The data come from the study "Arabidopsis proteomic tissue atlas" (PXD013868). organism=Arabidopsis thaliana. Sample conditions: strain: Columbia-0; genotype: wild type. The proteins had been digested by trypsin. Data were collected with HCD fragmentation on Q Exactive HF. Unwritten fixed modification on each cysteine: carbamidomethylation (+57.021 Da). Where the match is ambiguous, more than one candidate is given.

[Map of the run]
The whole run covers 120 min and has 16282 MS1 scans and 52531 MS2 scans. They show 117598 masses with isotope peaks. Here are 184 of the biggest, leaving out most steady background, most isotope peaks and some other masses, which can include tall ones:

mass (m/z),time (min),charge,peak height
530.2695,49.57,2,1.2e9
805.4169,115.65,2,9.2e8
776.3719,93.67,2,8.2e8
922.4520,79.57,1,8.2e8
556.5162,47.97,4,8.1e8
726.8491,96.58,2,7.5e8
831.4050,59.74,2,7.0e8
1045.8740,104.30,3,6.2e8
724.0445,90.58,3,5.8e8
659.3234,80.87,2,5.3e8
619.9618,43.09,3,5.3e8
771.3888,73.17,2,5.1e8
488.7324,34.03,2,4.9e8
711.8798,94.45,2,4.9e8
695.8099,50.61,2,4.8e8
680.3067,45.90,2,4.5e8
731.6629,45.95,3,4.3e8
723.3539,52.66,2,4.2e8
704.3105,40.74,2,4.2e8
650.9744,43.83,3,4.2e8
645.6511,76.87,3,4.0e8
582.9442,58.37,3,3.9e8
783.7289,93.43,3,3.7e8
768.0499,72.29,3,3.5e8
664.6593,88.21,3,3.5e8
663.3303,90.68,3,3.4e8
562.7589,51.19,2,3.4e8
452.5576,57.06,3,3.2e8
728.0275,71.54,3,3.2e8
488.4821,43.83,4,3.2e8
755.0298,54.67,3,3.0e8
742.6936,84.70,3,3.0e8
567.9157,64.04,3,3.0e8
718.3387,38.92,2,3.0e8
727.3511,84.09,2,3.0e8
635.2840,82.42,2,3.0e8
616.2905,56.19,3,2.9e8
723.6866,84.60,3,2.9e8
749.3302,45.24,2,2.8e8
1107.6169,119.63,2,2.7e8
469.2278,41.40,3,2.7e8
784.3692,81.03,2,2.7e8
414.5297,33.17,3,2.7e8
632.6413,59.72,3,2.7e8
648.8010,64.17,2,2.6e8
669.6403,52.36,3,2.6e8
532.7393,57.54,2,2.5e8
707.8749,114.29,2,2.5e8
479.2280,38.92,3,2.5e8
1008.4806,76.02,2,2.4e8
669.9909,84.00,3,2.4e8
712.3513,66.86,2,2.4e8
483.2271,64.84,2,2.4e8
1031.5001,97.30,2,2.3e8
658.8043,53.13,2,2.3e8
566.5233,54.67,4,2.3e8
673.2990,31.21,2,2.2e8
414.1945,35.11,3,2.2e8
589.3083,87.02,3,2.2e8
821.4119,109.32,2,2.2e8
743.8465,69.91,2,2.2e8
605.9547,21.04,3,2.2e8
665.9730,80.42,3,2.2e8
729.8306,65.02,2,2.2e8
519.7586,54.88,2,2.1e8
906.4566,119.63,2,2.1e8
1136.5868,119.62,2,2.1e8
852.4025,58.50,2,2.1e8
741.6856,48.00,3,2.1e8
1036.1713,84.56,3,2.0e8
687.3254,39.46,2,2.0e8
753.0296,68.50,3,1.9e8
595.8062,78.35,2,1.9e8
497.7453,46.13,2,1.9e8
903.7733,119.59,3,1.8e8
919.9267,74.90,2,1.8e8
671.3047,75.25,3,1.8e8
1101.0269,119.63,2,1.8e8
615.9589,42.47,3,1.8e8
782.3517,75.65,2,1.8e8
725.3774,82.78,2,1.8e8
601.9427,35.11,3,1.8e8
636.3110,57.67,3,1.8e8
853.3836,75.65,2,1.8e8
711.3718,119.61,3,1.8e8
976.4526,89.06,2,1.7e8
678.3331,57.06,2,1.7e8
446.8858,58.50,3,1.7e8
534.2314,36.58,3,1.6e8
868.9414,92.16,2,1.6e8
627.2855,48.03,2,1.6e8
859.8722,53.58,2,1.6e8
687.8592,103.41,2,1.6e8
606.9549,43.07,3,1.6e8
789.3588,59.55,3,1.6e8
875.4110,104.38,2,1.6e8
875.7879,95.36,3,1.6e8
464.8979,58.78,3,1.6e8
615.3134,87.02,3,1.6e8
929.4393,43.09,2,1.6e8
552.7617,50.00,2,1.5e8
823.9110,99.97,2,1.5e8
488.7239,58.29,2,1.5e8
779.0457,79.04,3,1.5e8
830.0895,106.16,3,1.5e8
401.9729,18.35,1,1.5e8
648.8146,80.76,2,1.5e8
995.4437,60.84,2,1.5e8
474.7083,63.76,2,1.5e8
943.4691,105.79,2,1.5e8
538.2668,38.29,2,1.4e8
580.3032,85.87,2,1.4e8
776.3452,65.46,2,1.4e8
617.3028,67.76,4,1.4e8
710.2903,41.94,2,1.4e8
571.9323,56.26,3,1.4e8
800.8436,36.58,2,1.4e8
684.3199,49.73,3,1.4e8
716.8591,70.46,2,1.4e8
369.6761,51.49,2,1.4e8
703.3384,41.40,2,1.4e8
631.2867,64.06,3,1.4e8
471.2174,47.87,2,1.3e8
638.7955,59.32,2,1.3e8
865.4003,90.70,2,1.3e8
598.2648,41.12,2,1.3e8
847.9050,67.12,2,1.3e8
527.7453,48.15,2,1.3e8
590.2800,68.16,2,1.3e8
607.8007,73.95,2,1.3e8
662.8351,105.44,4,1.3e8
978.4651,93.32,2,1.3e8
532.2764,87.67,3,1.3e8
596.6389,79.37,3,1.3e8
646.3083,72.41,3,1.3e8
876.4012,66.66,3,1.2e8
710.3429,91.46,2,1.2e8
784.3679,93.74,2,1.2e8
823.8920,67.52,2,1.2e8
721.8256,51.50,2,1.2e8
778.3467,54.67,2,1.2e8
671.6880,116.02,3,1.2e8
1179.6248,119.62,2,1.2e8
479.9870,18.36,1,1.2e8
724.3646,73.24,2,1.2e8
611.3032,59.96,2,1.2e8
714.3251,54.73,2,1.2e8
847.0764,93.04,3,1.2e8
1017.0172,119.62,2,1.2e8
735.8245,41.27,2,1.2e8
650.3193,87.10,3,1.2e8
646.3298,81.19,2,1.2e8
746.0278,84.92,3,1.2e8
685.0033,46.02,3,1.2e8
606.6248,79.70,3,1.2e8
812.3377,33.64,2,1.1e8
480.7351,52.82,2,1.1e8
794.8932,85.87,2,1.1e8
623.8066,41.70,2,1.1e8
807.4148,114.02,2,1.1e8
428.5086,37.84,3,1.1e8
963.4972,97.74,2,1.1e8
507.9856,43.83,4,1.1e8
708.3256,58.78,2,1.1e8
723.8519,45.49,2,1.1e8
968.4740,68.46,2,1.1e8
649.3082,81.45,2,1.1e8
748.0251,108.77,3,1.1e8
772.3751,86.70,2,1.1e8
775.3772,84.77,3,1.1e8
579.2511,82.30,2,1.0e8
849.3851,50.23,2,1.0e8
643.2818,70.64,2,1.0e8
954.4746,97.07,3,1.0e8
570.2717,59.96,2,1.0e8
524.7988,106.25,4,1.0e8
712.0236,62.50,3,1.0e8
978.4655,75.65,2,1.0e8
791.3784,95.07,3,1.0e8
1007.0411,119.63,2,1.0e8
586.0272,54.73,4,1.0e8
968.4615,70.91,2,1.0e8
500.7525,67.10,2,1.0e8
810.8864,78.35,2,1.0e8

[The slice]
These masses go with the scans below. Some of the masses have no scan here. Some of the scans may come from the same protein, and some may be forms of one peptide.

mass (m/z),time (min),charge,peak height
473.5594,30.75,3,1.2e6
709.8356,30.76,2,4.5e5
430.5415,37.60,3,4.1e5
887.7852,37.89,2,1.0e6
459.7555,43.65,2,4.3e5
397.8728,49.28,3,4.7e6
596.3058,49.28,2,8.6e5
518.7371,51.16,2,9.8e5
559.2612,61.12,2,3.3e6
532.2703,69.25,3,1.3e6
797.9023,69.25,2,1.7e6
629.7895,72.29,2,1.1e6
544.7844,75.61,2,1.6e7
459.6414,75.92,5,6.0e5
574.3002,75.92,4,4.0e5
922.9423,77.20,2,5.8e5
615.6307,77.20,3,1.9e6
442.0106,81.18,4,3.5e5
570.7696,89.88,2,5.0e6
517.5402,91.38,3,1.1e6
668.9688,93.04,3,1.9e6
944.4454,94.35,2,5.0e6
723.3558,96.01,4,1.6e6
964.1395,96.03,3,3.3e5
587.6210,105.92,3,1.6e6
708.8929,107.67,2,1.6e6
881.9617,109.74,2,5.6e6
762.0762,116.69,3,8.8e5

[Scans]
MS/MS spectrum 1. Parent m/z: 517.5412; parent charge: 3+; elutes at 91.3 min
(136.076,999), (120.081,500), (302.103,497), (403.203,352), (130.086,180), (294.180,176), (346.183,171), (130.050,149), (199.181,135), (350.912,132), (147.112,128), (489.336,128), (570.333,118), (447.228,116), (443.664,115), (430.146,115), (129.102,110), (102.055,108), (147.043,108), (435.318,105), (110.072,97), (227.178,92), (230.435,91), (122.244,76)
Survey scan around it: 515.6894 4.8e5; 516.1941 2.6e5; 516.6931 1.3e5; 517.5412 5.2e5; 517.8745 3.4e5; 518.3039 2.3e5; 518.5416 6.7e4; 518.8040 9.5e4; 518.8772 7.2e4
Proposed peptides: no reliable match

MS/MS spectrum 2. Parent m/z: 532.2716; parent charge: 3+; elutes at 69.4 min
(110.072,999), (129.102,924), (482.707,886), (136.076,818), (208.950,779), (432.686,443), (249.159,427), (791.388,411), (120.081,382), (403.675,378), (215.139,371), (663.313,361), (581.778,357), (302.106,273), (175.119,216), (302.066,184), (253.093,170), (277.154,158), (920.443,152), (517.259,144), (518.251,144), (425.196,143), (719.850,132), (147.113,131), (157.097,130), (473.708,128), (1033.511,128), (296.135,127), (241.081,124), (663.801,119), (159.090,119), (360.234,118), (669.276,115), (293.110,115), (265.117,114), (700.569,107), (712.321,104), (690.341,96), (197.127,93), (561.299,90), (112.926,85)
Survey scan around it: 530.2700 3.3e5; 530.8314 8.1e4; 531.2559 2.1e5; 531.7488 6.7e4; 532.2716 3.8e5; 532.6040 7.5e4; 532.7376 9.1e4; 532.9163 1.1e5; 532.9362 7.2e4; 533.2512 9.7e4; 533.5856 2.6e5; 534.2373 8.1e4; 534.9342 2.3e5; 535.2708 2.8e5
Proposed peptides:
1) GVLYELETEEKER - 99%
Annotated peaks: 175.119 [y1] | 561.299 [y4] | 690.341 [y5] | 791.388 [y6] | 920.443 [y7] | 1033.511 [y8] | 517.259 [y8^2+] | 581.778 [y9^2+] | 663.313 [y10^2+] | 719.850 [y11^2+] | 157.097 [b2] | 129.102 [a2] | 136.076 [Imm-Y]

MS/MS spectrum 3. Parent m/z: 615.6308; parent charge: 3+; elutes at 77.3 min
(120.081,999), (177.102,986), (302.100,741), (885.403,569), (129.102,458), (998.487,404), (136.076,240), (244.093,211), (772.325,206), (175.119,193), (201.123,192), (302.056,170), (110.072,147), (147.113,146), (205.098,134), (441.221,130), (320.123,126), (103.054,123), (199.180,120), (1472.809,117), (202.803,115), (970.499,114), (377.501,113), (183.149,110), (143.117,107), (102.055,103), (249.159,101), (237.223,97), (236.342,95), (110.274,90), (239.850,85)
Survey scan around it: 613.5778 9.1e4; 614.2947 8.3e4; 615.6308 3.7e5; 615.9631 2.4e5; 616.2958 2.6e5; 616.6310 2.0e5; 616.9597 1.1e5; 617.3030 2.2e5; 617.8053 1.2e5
Proposed peptides:
1) GFDQATNIILDESHER - 90%
Annotated peaks: 175.119 [y1] | 441.221 [y3] | 772.325 [y6] | 885.403 [y7] | 998.487 [y8] | 205.098 [b2] | 320.123 [b3] | 177.102 [a2] | 244.093 [int. DQ] | 102.055 [Imm-E] | 110.072 [Imm-H] | 120.081 [Imm-F]

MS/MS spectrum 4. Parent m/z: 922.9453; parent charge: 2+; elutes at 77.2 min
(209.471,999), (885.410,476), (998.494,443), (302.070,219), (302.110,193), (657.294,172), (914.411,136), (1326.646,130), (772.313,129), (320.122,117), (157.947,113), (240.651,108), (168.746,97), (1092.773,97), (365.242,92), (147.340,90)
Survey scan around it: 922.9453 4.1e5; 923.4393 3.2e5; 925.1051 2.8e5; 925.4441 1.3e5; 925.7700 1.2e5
Same neutral mass as scan 3, at another charge and at about the same time. Shared peaks include scan 3's b3, y6, y7 and y8.
Proposed peptides:
1) GFDQATNIILDESHER - 90%
Annotated peaks: 657.294 [y5] | 772.313 [y6] | 885.410 [y7] | 998.494 [y8] | 1326.646 [y11] | 320.122 [b3] | 302.110 [b3-H2O] | 914.411 [parent-NH3^2+]

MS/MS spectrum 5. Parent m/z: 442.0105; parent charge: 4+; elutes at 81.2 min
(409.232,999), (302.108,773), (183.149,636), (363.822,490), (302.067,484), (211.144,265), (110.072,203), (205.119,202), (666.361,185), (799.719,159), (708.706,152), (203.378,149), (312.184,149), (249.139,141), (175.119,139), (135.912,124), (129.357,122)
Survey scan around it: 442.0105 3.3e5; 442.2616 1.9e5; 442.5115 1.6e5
Proposed peptides:
1) LPILGNIHQLGSLPHR - 45%
2) LPLLGNIHQLGSLPHR - 45%
I/L variants: identical fragment masses.
Annotated peaks for the first candidate: 175.119 [y1] | 409.232 [y3] | 205.119 [y3^2+] | 666.361 [y6] | 211.144 [b2] | 183.149 [a2] | 110.072 [Imm-H]

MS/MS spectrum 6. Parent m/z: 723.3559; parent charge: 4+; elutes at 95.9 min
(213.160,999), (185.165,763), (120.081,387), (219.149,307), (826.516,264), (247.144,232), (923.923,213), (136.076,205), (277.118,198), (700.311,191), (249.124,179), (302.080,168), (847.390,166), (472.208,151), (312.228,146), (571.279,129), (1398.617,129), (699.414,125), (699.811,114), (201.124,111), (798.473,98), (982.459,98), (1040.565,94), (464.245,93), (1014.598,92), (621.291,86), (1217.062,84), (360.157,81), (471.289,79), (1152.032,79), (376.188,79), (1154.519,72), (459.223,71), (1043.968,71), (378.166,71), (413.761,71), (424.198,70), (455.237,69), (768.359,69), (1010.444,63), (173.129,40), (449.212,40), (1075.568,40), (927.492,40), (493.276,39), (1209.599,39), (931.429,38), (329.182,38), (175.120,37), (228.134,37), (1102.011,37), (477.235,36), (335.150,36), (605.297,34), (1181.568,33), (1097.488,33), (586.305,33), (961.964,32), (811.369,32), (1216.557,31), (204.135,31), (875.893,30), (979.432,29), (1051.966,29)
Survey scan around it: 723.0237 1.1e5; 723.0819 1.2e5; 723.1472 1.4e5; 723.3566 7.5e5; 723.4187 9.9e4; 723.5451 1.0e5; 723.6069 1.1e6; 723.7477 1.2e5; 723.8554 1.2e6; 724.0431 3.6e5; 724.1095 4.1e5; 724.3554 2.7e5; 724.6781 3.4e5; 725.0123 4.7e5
Proposed peptides:
1) VLVFETVQQPHDVPFGSYFEVHCR - 99%
Annotated peaks: 175.120 [y1] | 335.150 [y2] | 472.208 [y3] | 571.279 [y4] | 700.311 [y5] | 847.390 [y6] | 424.198 [y6^2+] | 1010.444 [y7] | 1097.488 [y8] | 1154.519 [y9] | 1398.617 [y11] | 699.811 [y11^2+] | 923.923 [y15^2+] | 1051.966 [y17^2+] | 1152.032 [y19^2+] | 768.359 [y19^3+] | 1216.557 [y20^2+] | 811.369 [y20^3+] | 213.160 [b2] | 312.228 [b3] | 979.432 [y16-NH3^2+] | 185.165 [a2] | 173.129 [int. TV-CO] | 201.124 [int. TV] | 219.149 [int. VF-CO] | 228.134 [int. VQ] | 247.144 [int. VF] | 249.124 [int. FE-CO] | 277.118 [int. FE] | 329.182 [int. TVQ] | 360.157 [int. FET-H2O] | 376.188 [int. VFE] | 378.166 [int. FET] | 449.212 [int. PHDV] | 459.223 [int. DVPF] | 477.235 [int. VFET] | 120.081 [Imm-F] | 136.076 [Imm-Y] | 1217.062 [y20^2+ 13C]

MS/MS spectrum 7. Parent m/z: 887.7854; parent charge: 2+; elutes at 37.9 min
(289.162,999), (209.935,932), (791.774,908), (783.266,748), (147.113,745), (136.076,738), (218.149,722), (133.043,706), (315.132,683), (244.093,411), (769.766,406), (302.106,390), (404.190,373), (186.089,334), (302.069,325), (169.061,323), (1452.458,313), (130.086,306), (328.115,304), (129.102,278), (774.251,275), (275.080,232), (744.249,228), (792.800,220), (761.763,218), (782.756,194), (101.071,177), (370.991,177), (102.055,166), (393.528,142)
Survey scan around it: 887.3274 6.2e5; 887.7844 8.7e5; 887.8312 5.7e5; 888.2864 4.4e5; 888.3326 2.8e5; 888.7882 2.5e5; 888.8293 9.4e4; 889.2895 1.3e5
Proposed peptides: no confident match

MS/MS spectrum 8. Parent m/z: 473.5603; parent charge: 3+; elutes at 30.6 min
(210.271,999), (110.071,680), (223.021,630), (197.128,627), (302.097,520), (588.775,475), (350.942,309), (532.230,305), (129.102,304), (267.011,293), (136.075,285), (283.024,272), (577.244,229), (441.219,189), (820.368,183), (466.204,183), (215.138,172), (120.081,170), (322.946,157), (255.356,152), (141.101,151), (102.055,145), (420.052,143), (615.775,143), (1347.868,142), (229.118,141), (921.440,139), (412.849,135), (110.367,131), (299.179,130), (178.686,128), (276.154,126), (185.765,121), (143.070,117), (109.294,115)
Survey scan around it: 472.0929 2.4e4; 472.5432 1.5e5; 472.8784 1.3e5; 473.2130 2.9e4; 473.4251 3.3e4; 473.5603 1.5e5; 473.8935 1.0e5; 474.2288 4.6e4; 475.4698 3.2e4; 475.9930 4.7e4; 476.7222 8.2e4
Proposed peptides:
1) ELLDQN[Deamidated]KGDEEK - 85%
2) another sequence or form - 15%
Annotated peaks: 276.154 [y2] | 577.244 [y5] | 820.368 [y7] | 532.230 [y9^2+] | 588.775 [y10^2+] | 129.102 [y1-H2O] | 466.204 [y8-NH3^2+] | 441.219 [b8-H2O^2+] | 102.055 [a1] | 215.138 [a2] | 302.097 [int. GDE]

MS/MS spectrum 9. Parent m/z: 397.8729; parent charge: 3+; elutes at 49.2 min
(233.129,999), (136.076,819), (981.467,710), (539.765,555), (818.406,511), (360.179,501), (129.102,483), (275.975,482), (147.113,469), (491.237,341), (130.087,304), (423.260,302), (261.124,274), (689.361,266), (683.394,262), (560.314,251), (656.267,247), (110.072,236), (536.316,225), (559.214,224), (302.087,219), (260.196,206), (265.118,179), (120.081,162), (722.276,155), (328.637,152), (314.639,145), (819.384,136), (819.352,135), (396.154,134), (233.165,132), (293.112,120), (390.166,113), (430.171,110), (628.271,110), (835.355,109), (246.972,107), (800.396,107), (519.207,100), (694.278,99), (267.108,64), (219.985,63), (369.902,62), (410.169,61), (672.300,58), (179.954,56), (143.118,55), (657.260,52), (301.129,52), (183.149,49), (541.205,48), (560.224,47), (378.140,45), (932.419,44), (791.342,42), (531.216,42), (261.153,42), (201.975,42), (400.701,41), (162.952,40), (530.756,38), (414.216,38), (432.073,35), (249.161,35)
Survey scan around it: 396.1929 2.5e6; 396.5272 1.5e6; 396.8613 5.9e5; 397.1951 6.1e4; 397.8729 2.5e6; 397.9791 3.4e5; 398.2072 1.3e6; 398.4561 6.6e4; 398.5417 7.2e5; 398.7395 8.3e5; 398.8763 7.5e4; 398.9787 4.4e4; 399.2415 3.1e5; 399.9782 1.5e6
Proposed peptides:
1) IPYEEHYLK - 99%
Annotated peaks: 147.113 [y1] | 260.196 [y2] | 423.260 [y3] | 560.314 [y4] | 689.361 [y5] | 818.406 [y6] | 981.467 [y7] | 491.237 [y7^2+] | 539.765 [y8^2+] | 360.179 [y8^3+] | 932.419 [b7] | 129.102 [y1-H2O] | 130.087 [y1-NH3] | 800.396 [y6-H2O] | 400.701 [y6-H2O^2+] | 530.756 [y8-H2O^2+] | 183.149 [a2] | 233.129 [int. PY-CO] | 261.124 [int. PY] | 265.118 [int. YE-CO] | 267.108 [int. EH] | 293.112 [int. YE] | 301.129 [int. HY] | 378.140 [int. EEH-H2O] | 390.166 [int. PYE] | 396.154 [int. EEH] | 414.216 [int. HYL] | 430.171 [int. EHY] | 519.207 [int. PYEE] | 559.214 [int. YEEH] | 656.267 [int. PYEEH] | 110.072 [Imm-H] | 136.076 [Imm-Y]

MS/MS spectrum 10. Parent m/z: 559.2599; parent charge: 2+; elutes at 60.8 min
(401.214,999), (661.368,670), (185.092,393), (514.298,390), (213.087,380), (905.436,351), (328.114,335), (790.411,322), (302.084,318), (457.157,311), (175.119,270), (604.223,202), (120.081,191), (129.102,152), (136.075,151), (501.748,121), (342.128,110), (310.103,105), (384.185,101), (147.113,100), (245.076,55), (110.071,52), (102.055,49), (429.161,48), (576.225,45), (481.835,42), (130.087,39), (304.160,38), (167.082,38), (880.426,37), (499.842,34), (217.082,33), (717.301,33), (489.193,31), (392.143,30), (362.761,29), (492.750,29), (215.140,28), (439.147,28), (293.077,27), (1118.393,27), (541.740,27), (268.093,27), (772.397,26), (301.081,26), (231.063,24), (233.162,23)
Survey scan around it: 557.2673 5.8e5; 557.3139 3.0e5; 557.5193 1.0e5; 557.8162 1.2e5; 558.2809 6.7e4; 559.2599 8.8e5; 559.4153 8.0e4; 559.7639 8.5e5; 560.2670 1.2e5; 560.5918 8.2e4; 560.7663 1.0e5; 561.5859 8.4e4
Proposed peptides:
1) DPDEFIPER - 90%
2) DPDEFLPER - 10%
I/L variants: identical fragment masses.
Annotated peaks for the first candidate: 175.119 [y1] | 304.160 [y2] | 401.214 [y3] | 514.298 [y4] | 661.368 [y5] | 790.411 [y6] | 905.436 [y7] | 501.748 [y8^2+] | 213.087 [b2] | 328.114 [b3] | 457.157 [b4] | 604.223 [b5] | 384.185 [y3-NH3] | 772.397 [y6-H2O] | 310.103 [b3-H2O] | 439.147 [b4-H2O] | 185.092 [a2] | 429.161 [a4] | 217.082 [int. DE-CO] | 245.076 [int. DE] | 342.128 [int. PDE] | 392.143 [int. DEF] | 102.055 [Imm-E] | 120.081 [Imm-F]

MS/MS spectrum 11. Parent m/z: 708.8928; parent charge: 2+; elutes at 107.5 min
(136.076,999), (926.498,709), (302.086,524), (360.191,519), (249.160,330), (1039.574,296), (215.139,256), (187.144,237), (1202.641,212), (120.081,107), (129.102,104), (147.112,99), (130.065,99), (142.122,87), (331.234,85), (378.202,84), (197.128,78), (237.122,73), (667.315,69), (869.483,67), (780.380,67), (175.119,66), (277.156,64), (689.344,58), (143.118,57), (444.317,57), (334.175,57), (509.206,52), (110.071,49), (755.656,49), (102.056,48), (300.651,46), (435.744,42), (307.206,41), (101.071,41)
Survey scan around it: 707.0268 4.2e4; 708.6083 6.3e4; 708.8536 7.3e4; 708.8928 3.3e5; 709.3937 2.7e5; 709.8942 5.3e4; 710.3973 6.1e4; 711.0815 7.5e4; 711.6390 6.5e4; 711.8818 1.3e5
Proposed peptides:
1) LTYLGYDFLAIK - 99%
Annotated peaks: 147.112 [y1] | 331.234 [y3] | 444.317 [y4] | 869.483 [y7] | 926.498 [y8] | 1039.574 [y9] | 1202.641 [y10] | 215.139 [b2] | 378.202 [b3] | 129.102 [y1-H2O] | 197.128 [b2-H2O] | 360.191 [b3-H2O] | 187.144 [a2] | 249.160 [int. YL-CO] | 277.156 [int. YL] | 334.175 [int. YLG] | 120.081 [Imm-F] | 136.076 [Imm-Y]

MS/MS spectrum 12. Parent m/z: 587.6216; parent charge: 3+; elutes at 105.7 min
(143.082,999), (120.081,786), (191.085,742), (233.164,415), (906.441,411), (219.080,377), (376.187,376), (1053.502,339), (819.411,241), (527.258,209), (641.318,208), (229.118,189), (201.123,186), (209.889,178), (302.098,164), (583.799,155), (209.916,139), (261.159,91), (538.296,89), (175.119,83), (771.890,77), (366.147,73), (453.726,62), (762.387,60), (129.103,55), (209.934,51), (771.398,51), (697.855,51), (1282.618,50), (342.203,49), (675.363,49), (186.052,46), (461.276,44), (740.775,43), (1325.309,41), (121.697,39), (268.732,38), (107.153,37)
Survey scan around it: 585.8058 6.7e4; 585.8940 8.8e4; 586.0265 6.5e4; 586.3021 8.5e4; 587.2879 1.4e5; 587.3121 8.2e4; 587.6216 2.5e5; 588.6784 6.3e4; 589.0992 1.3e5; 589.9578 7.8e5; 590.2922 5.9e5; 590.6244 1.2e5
Proposed peptides: unknown

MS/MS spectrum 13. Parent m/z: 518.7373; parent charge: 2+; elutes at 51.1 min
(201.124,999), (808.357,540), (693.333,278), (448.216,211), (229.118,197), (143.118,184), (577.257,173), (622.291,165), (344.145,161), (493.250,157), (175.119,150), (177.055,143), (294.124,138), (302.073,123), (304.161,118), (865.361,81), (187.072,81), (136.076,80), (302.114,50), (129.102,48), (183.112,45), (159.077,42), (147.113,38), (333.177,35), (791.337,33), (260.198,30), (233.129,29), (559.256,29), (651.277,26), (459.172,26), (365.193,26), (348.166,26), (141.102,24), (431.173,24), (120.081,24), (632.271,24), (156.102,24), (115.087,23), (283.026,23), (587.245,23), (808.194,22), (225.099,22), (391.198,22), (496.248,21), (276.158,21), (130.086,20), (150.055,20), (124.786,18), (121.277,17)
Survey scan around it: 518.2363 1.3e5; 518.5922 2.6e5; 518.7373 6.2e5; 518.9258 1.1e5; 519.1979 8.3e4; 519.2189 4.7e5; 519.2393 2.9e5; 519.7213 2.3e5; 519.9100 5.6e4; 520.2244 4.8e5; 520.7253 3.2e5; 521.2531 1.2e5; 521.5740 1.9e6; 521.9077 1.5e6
Proposed peptides:
1) DLDAEQW[Trp->Kynurenin]R - 90%
Annotated peaks: 175.119 [y1] | 365.193 [y2] | 493.250 [y3] | 622.291 [y4] | 693.333 [y5] | 808.357 [y6] | 229.118 [b2] | 344.145 [b3] | 348.166 [y2-NH3] | 791.337 [y6-NH3] | 201.124 [a2] | 159.077 [int. DA-CO] | 187.072 [int. DA]

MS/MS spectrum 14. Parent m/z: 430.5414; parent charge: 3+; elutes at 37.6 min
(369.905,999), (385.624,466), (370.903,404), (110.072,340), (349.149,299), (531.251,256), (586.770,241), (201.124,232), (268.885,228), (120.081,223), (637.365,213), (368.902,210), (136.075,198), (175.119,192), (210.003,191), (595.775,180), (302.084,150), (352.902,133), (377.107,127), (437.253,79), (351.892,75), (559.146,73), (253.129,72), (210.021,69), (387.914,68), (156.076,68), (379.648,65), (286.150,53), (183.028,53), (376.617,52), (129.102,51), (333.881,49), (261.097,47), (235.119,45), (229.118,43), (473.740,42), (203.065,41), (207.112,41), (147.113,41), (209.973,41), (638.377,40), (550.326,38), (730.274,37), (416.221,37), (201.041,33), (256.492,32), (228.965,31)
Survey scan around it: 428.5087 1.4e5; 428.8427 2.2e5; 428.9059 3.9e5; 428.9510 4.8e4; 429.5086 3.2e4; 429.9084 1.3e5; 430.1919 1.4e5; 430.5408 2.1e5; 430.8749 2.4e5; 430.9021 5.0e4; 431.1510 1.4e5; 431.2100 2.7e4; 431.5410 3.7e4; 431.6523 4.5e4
Proposed peptides:
1) VEDDGHSIYVR - 99%
Annotated peaks: 175.119 [y1] | 437.253 [y3] | 550.326 [y4] | 637.365 [y5] | 416.221 [y7^2+] | 473.740 [y8^2+] | 531.251 [y9^2+] | 595.775 [y10^2+] | 229.118 [b2] | 586.770 [y10-H2O^2+] | 201.124 [a2] | 110.072 [Imm-H] | 136.075 [Imm-Y]

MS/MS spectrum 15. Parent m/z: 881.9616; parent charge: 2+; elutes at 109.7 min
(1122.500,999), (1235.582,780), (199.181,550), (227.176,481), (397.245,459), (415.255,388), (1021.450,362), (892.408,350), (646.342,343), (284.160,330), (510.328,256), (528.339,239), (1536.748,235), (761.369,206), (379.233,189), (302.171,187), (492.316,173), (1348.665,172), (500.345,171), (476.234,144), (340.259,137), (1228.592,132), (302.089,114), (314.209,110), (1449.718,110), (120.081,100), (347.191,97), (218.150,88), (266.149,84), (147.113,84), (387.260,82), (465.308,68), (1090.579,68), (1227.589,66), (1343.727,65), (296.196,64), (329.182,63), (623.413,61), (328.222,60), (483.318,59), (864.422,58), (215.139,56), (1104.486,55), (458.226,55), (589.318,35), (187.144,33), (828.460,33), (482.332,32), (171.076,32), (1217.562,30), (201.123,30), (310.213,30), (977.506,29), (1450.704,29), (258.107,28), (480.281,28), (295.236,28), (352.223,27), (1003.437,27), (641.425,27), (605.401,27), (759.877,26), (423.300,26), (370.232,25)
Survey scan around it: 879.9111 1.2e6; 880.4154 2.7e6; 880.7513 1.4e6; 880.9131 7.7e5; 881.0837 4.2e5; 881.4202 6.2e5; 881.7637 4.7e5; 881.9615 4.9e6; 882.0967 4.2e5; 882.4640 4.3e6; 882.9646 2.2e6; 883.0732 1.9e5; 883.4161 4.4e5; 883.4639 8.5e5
Proposed peptides:
1) LLSTLLTEMDGLEEAK - 99%
Annotated peaks: 147.113 [y1] | 218.150 [y2] | 347.191 [y3] | 476.234 [y4] | 589.318 [y5] | 646.342 [y6] | 761.369 [y7] | 892.408 [y8] | 1021.450 [y9] | 1122.500 [y10] | 1235.582 [y11] | 1348.665 [y12] | 1449.718 [y13] | 1536.748 [y14] | 227.176 [b2] | 314.209 [b3] | 415.255 [b4] | 528.339 [b5] | 641.425 [b6] | 201.123 [y2-NH3] | 329.182 [y3-H2O] | 458.226 [y4-H2O] | 1003.437 [y9-H2O] | 1104.486 [y10-H2O] | 1217.562 [y11-H2O] | 759.877 [y14-H2O^2+] | 296.196 [b3-H2O] | 397.245 [b4-H2O] | 510.328 [b5-H2O] | 623.413 [b6-H2O] | 199.181 [a2] | 387.260 [a4] | 500.345 [a5] | 187.144 [int. TL-CO] | 215.139 [int. TL] | 284.160 [int. LST-H2O] | 302.171 [int. LST] | 310.213 [int. TLL-H2O] | 328.222 [int. TLL]

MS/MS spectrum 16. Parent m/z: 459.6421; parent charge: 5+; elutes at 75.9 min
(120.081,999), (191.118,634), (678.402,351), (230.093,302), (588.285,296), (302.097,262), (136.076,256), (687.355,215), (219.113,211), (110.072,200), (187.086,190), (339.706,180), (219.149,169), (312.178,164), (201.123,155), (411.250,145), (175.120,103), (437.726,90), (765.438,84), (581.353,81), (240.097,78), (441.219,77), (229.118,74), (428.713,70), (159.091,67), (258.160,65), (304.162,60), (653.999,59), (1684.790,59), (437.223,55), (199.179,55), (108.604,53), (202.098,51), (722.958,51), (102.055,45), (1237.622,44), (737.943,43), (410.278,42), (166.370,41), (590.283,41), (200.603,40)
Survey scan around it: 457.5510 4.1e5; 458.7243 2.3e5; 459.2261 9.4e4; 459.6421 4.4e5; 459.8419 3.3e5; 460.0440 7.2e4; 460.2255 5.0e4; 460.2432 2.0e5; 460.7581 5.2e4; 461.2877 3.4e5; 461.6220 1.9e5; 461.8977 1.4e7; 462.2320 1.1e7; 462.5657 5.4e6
Proposed peptides:
1) AFVEQYYHILHQSPGLVHR - 90%
Annotated peaks: 175.120 [y1] | 312.178 [y2] | 411.250 [y3] | 581.353 [y5] | 678.402 [y6] | 339.706 [y6^2+] | 765.438 [y7] | 219.113 [b2] | 191.118 [a2] | 201.123 [int. VE-CO] | 229.118 [int. VE] | 102.055 [Imm-E] | 110.072 [Imm-H] | 120.081 [Imm-F] | 136.076 [Imm-Y]

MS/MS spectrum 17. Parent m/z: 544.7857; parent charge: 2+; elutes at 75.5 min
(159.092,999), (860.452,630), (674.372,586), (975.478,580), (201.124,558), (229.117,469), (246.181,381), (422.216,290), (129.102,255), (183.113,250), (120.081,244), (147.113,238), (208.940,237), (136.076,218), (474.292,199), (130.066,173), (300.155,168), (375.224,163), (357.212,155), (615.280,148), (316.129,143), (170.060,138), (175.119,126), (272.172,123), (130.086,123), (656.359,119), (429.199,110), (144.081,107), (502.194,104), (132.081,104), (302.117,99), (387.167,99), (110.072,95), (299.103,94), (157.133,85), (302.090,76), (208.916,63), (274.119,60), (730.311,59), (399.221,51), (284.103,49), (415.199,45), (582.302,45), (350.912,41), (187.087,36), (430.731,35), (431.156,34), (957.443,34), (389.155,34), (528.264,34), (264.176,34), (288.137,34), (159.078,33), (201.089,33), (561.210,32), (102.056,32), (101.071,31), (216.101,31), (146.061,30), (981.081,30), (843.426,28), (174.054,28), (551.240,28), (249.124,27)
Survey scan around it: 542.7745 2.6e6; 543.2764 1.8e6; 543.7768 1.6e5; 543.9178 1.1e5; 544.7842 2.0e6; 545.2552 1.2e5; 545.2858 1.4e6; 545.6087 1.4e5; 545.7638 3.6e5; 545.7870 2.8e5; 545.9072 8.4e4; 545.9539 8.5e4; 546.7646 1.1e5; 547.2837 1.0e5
Proposed peptides:
1) LDWEAVEVK - 99%
Annotated peaks: 147.113 [y1] | 246.181 [y2] | 375.224 [y3] | 474.292 [y4] | 674.372 [y6] | 860.452 [y7] | 430.731 [y7^2+] | 975.478 [y8] | 229.117 [b2] | 415.199 [b3] | 615.280 [b5] | 129.102 [y1-H2O] | 130.086 [y1-NH3] | 357.212 [y3-H2O] | 656.359 [y6-H2O] | 843.426 [y7-NH3] | 422.216 [y7-NH3^2+] | 201.124 [a2] | 288.137 [int. WE-CO] | 300.155 [int. EAV] | 316.129 [int. WE] | 387.167 [int. WEA] | 399.221 [int. AVEV] | 429.199 [int. EAVE] | 431.156 [int. DWE] | 502.194 [int. DWEA] | 102.056 [Imm-E] | 159.092 [Imm-W]

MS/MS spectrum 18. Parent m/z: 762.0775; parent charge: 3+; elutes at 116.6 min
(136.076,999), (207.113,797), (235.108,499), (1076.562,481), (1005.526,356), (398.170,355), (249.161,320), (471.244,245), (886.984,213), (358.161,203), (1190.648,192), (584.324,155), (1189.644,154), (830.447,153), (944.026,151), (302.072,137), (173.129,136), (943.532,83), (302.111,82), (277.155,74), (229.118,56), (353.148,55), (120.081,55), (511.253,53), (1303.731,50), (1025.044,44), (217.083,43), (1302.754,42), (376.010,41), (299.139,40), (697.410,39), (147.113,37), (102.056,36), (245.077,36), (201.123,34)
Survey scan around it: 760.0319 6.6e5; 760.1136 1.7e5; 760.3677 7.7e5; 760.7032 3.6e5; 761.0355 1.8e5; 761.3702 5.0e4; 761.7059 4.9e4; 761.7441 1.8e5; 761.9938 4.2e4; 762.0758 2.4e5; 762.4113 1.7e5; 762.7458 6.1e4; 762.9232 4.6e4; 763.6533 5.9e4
Proposed peptides:
1) AYYILDELLIAGELQESSKK isolated at M+1 - 90%
Annotated peaks: 147.113 [y1] | 1005.526 [y9] | 1076.562 [y10] | 1189.644 [y11] | 830.447 [y15^2+] | 886.984 [y16^2+] | 943.532 [y17^2+] | 1025.044 [y18^2+] | 235.108 [b2] | 398.170 [b3] | 511.253 [b4] | 207.113 [a2] | 201.123 [int. LD-CO] | 217.083 [int. ES] | 229.118 [int. LD] | 245.077 [int. DE] | 249.161 [int. YI-CO] | 277.155 [int. YI] | 358.161 [int. LDE] | 471.244 [int. ILDE] | 102.056 [Imm-E] | 136.076 [Imm-Y] | 944.026 [y17^2+ 13C] | 1190.648 [y11 13C]

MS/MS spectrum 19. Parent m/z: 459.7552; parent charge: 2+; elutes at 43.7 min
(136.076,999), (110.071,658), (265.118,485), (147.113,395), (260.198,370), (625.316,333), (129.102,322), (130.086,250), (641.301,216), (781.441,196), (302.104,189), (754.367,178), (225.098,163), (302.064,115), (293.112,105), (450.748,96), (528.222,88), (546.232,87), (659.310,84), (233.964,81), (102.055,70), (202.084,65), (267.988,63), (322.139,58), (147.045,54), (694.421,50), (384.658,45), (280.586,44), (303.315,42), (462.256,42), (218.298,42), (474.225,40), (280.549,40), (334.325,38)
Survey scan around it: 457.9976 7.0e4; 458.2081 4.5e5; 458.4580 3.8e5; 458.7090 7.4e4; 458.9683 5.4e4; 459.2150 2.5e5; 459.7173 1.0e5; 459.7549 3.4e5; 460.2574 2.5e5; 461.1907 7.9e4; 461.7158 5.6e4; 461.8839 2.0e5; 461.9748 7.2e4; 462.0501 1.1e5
Proposed peptides:
1) HSYASILK - 85%
2) another sequence or form - 15%
Annotated peaks: 147.113 [y1] | 260.198 [y2] | 694.421 [y6] | 781.441 [y7] | 225.098 [b2] | 546.232 [b5] | 659.310 [b6] | 129.102 [y1-H2O] | 130.086 [y1-NH3] | 528.222 [b5-H2O] | 641.301 [b6-H2O] | 450.748 [parent-H2O^2+] | 322.139 [int. SYA] | 110.071 [Imm-H] | 136.076 [Imm-Y]

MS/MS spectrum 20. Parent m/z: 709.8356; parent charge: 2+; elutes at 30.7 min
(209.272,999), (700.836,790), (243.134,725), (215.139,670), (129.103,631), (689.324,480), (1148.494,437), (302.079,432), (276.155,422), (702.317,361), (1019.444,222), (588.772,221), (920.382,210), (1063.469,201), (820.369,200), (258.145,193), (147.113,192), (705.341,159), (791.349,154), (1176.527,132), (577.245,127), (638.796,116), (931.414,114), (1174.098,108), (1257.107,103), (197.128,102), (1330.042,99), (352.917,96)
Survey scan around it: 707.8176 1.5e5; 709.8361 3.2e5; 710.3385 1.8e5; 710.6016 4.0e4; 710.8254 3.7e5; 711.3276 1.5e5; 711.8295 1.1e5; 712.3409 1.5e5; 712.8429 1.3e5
The same neutral mass as scan 8, in a different charge state and at about the same time. Recurring here: that scan's y2, y5, y7 and y10^2+.
Proposed peptides:
1) ELLDQN[Deamidated]KGDEEK - 98%
Annotated peaks: 147.113 [y1] | 276.155 [y2] | 577.245 [y5] | 705.341 [y6] | 820.369 [y7] | 1176.527 [y10] | 588.772 [y10^2+] | 243.134 [b2] | 129.103 [y1-H2O] | 258.145 [y2-H2O] | 215.139 [a2] | 700.836 [parent-H2O^2+]

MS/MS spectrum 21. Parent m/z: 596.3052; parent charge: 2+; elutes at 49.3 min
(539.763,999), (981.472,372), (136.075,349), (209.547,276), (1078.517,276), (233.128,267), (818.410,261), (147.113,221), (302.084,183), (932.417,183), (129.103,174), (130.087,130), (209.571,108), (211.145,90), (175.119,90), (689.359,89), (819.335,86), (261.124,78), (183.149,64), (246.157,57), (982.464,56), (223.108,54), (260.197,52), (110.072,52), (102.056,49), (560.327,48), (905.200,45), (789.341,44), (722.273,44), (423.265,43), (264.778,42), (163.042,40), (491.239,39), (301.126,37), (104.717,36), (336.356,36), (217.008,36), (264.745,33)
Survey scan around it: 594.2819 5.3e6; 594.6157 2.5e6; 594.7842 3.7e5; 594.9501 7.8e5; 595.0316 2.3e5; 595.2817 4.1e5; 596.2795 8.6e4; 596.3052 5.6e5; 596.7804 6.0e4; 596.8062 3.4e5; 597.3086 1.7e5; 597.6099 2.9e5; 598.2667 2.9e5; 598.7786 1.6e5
Same neutral mass as scan 9, at another charge and at about the same time. Shared peaks include scan 9's y2, y3, y4, y5, y6, y7, y7^2+ and y8^2+.
Proposed peptides:
1) IPYEEHYLK - 99%
Annotated peaks: 147.113 [y1] | 260.197 [y2] | 423.265 [y3] | 560.327 [y4] | 689.359 [y5] | 818.410 [y6] | 981.472 [y7] | 491.239 [y7^2+] | 1078.517 [y8] | 539.763 [y8^2+] | 211.145 [b2] | 932.417 [b7] | 129.103 [y1-H2O] | 130.087 [y1-NH3] | 183.149 [a2] | 233.128 [int. PY-CO] | 261.124 [int. PY] | 819.335 [int. PYEEHY] | 102.056 [Imm-E] | 110.072 [Imm-H] | 136.075 [Imm-Y]

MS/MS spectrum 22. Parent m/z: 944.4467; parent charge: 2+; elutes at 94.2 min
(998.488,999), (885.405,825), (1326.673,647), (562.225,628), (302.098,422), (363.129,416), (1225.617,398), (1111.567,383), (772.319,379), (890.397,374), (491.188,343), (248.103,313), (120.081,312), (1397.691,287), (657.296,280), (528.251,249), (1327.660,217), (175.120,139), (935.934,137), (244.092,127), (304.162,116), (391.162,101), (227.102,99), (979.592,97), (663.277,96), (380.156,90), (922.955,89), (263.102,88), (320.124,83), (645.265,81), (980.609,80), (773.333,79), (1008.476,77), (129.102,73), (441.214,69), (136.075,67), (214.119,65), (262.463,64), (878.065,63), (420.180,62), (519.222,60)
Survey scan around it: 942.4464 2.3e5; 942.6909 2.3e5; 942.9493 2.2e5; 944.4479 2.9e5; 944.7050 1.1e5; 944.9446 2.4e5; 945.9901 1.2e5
Compared with scan 4, the neutral mass is about 43.00 Da heavier. Recurring here: that scan's y5, y6, y7, y8 and y11. Moved by the same mass: scan 4's b3 to 363.129.
Proposed peptides:
1) [Carbamyl]-GFDQATNIILDESHER - 90%
Annotated peaks: 175.120 [y1] | 304.162 [y2] | 441.214 [y3] | 528.251 [y4] | 657.296 [y5] | 772.319 [y6] | 885.405 [y7] | 998.488 [y8] | 1111.567 [y9] | 1225.617 [y10] | 1326.673 [y11] | 1397.691 [y12] | 248.103 [b2] | 363.129 [b3] | 491.188 [b4] | 562.225 [b5] | 663.277 [b6] | 890.397 [b8] | 645.265 [b6-H2O] | 935.934 [parent-NH3^2+] | 244.092 [int. DQ] | 263.102 [int. FD] | 391.162 [int. FDQ] | 120.081 [Imm-F]

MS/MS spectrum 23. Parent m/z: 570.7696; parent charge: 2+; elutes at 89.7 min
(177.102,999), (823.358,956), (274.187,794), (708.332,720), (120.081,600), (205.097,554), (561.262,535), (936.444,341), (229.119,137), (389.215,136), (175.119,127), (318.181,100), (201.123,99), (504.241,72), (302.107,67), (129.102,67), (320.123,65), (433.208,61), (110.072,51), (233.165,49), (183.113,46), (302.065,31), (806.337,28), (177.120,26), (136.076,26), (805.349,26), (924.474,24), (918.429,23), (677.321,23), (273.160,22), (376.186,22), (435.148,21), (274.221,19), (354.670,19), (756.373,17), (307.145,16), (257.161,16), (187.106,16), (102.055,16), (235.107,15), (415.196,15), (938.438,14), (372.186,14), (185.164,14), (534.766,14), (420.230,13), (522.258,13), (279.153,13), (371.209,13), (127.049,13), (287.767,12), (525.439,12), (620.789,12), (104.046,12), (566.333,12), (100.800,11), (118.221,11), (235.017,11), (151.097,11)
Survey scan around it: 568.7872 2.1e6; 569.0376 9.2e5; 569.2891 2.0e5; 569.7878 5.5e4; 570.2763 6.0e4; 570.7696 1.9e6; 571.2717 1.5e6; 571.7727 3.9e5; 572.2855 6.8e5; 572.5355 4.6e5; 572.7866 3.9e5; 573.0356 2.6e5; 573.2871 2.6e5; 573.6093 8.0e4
Proposed peptides:
1) GFLDFGDDVR - 99%
Annotated peaks: 175.119 [y1] | 274.187 [y2] | 389.215 [y3] | 504.241 [y4] | 561.262 [y5] | 708.332 [y6] | 354.670 [y6^2+] | 823.358 [y7] | 936.444 [y8] | 205.097 [b2] | 318.181 [b3] | 433.208 [b4] | 257.161 [y2-NH3] | 372.186 [y3-NH3] | 805.349 [y7-H2O] | 806.337 [y7-NH3] | 918.429 [y8-H2O] | 415.196 [b4-H2O] | 177.102 [a2] | 201.123 [int. LD-CO] | 229.119 [int. LD] | 320.123 [int. DFG] | 376.186 [int. FLD] | 435.148 [int. DFGD] | 120.081 [Imm-F]

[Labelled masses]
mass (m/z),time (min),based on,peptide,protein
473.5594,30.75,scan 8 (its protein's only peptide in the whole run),ELLDQN[Deamidated]KGDEEK,SRC2 (rests on one peptide)
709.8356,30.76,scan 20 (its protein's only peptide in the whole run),ELLDQN[Deamidated]KGDEEK,SRC2 (rests on one peptide)
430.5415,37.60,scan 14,VEDDGHSIYVR,NTF2
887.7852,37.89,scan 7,unlabelled,-
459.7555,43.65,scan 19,HSYASILK,NTF2
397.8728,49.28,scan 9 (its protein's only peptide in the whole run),IPYEEHYLK,ICMTB (rests on one peptide)
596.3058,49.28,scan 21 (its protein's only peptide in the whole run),IPYEEHYLK,ICMTB (rests on one peptide)
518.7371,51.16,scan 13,DLDAEQW[Trp->Kynurenin]R,XTH4
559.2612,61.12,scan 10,DPDEFIPER,CYP71B6
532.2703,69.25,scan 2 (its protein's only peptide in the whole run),GVLYELETEEKER,CRR2 (rests on one peptide)
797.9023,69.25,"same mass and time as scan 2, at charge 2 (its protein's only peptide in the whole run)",GVLYELETEEKER,CRR2 (rests on one peptide)
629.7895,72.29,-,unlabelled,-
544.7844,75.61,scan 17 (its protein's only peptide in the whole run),LDWEAVEVK,Exocyst subunit Exo70 family protein (A0A7G2E4G3) (rests on one peptide)
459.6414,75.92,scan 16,AFVEQYYHILHQSPGLVHR,NTF2
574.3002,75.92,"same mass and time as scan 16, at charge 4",AFVEQYYHILHQSPGLVHR,NTF2
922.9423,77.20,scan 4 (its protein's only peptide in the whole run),GFDQATNIILDESHER,LSM8 (rests on one peptide)
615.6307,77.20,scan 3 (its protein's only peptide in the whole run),GFDQATNIILDESHER,LSM8 (rests on one peptide)
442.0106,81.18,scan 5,LPILGNIHQLGSLPHR (I or L uncertain),CYP71B6
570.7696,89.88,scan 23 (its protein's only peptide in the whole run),GFLDFGDDVR,Uncharacterized protein (A0A178V0F5) (rests on one peptide)
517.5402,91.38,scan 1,unlabelled,-
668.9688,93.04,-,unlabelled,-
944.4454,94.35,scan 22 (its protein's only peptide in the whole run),[Carbamyl]-GFDQATNIILDESHER,LSM8 (rests on one peptide)
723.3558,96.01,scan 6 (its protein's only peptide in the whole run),VLVFETVQQPHDVPFGSYFEVHCR,BAGP1 (rests on one peptide)
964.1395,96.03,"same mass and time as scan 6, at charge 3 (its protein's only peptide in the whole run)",VLVFETVQQPHDVPFGSYFEVHCR,BAGP1 (rests on one peptide)
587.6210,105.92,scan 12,unlabelled,-
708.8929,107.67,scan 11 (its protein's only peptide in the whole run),LTYLGYDFLAIK,Serine/threonine-protein kinase RIO2 (A0A7G2EQ83) (rests on one peptide)
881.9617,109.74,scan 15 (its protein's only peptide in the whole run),LLSTLLTEMDGLEEAK,CDC48B (rests on one peptide)
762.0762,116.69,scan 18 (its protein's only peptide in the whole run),AYYILDELLIAGELQESSKK isolated at M+1,AAP19-2 (or a close relative) (rests on one peptide)

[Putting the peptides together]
- Scans 5 and 10: 2 peptides of Cytochrome P450 71B6 (CYP71B6, O65787). These scans cover residues 43-58 and 413-421 of its 503 residues.
- Scans 14, 16 and 19: 3 peptides of Nuclear transport factor 2 (NTF2, Q9FME2). These scans cover residues 18-36, 228-235 and 288-298 of its 460 residues.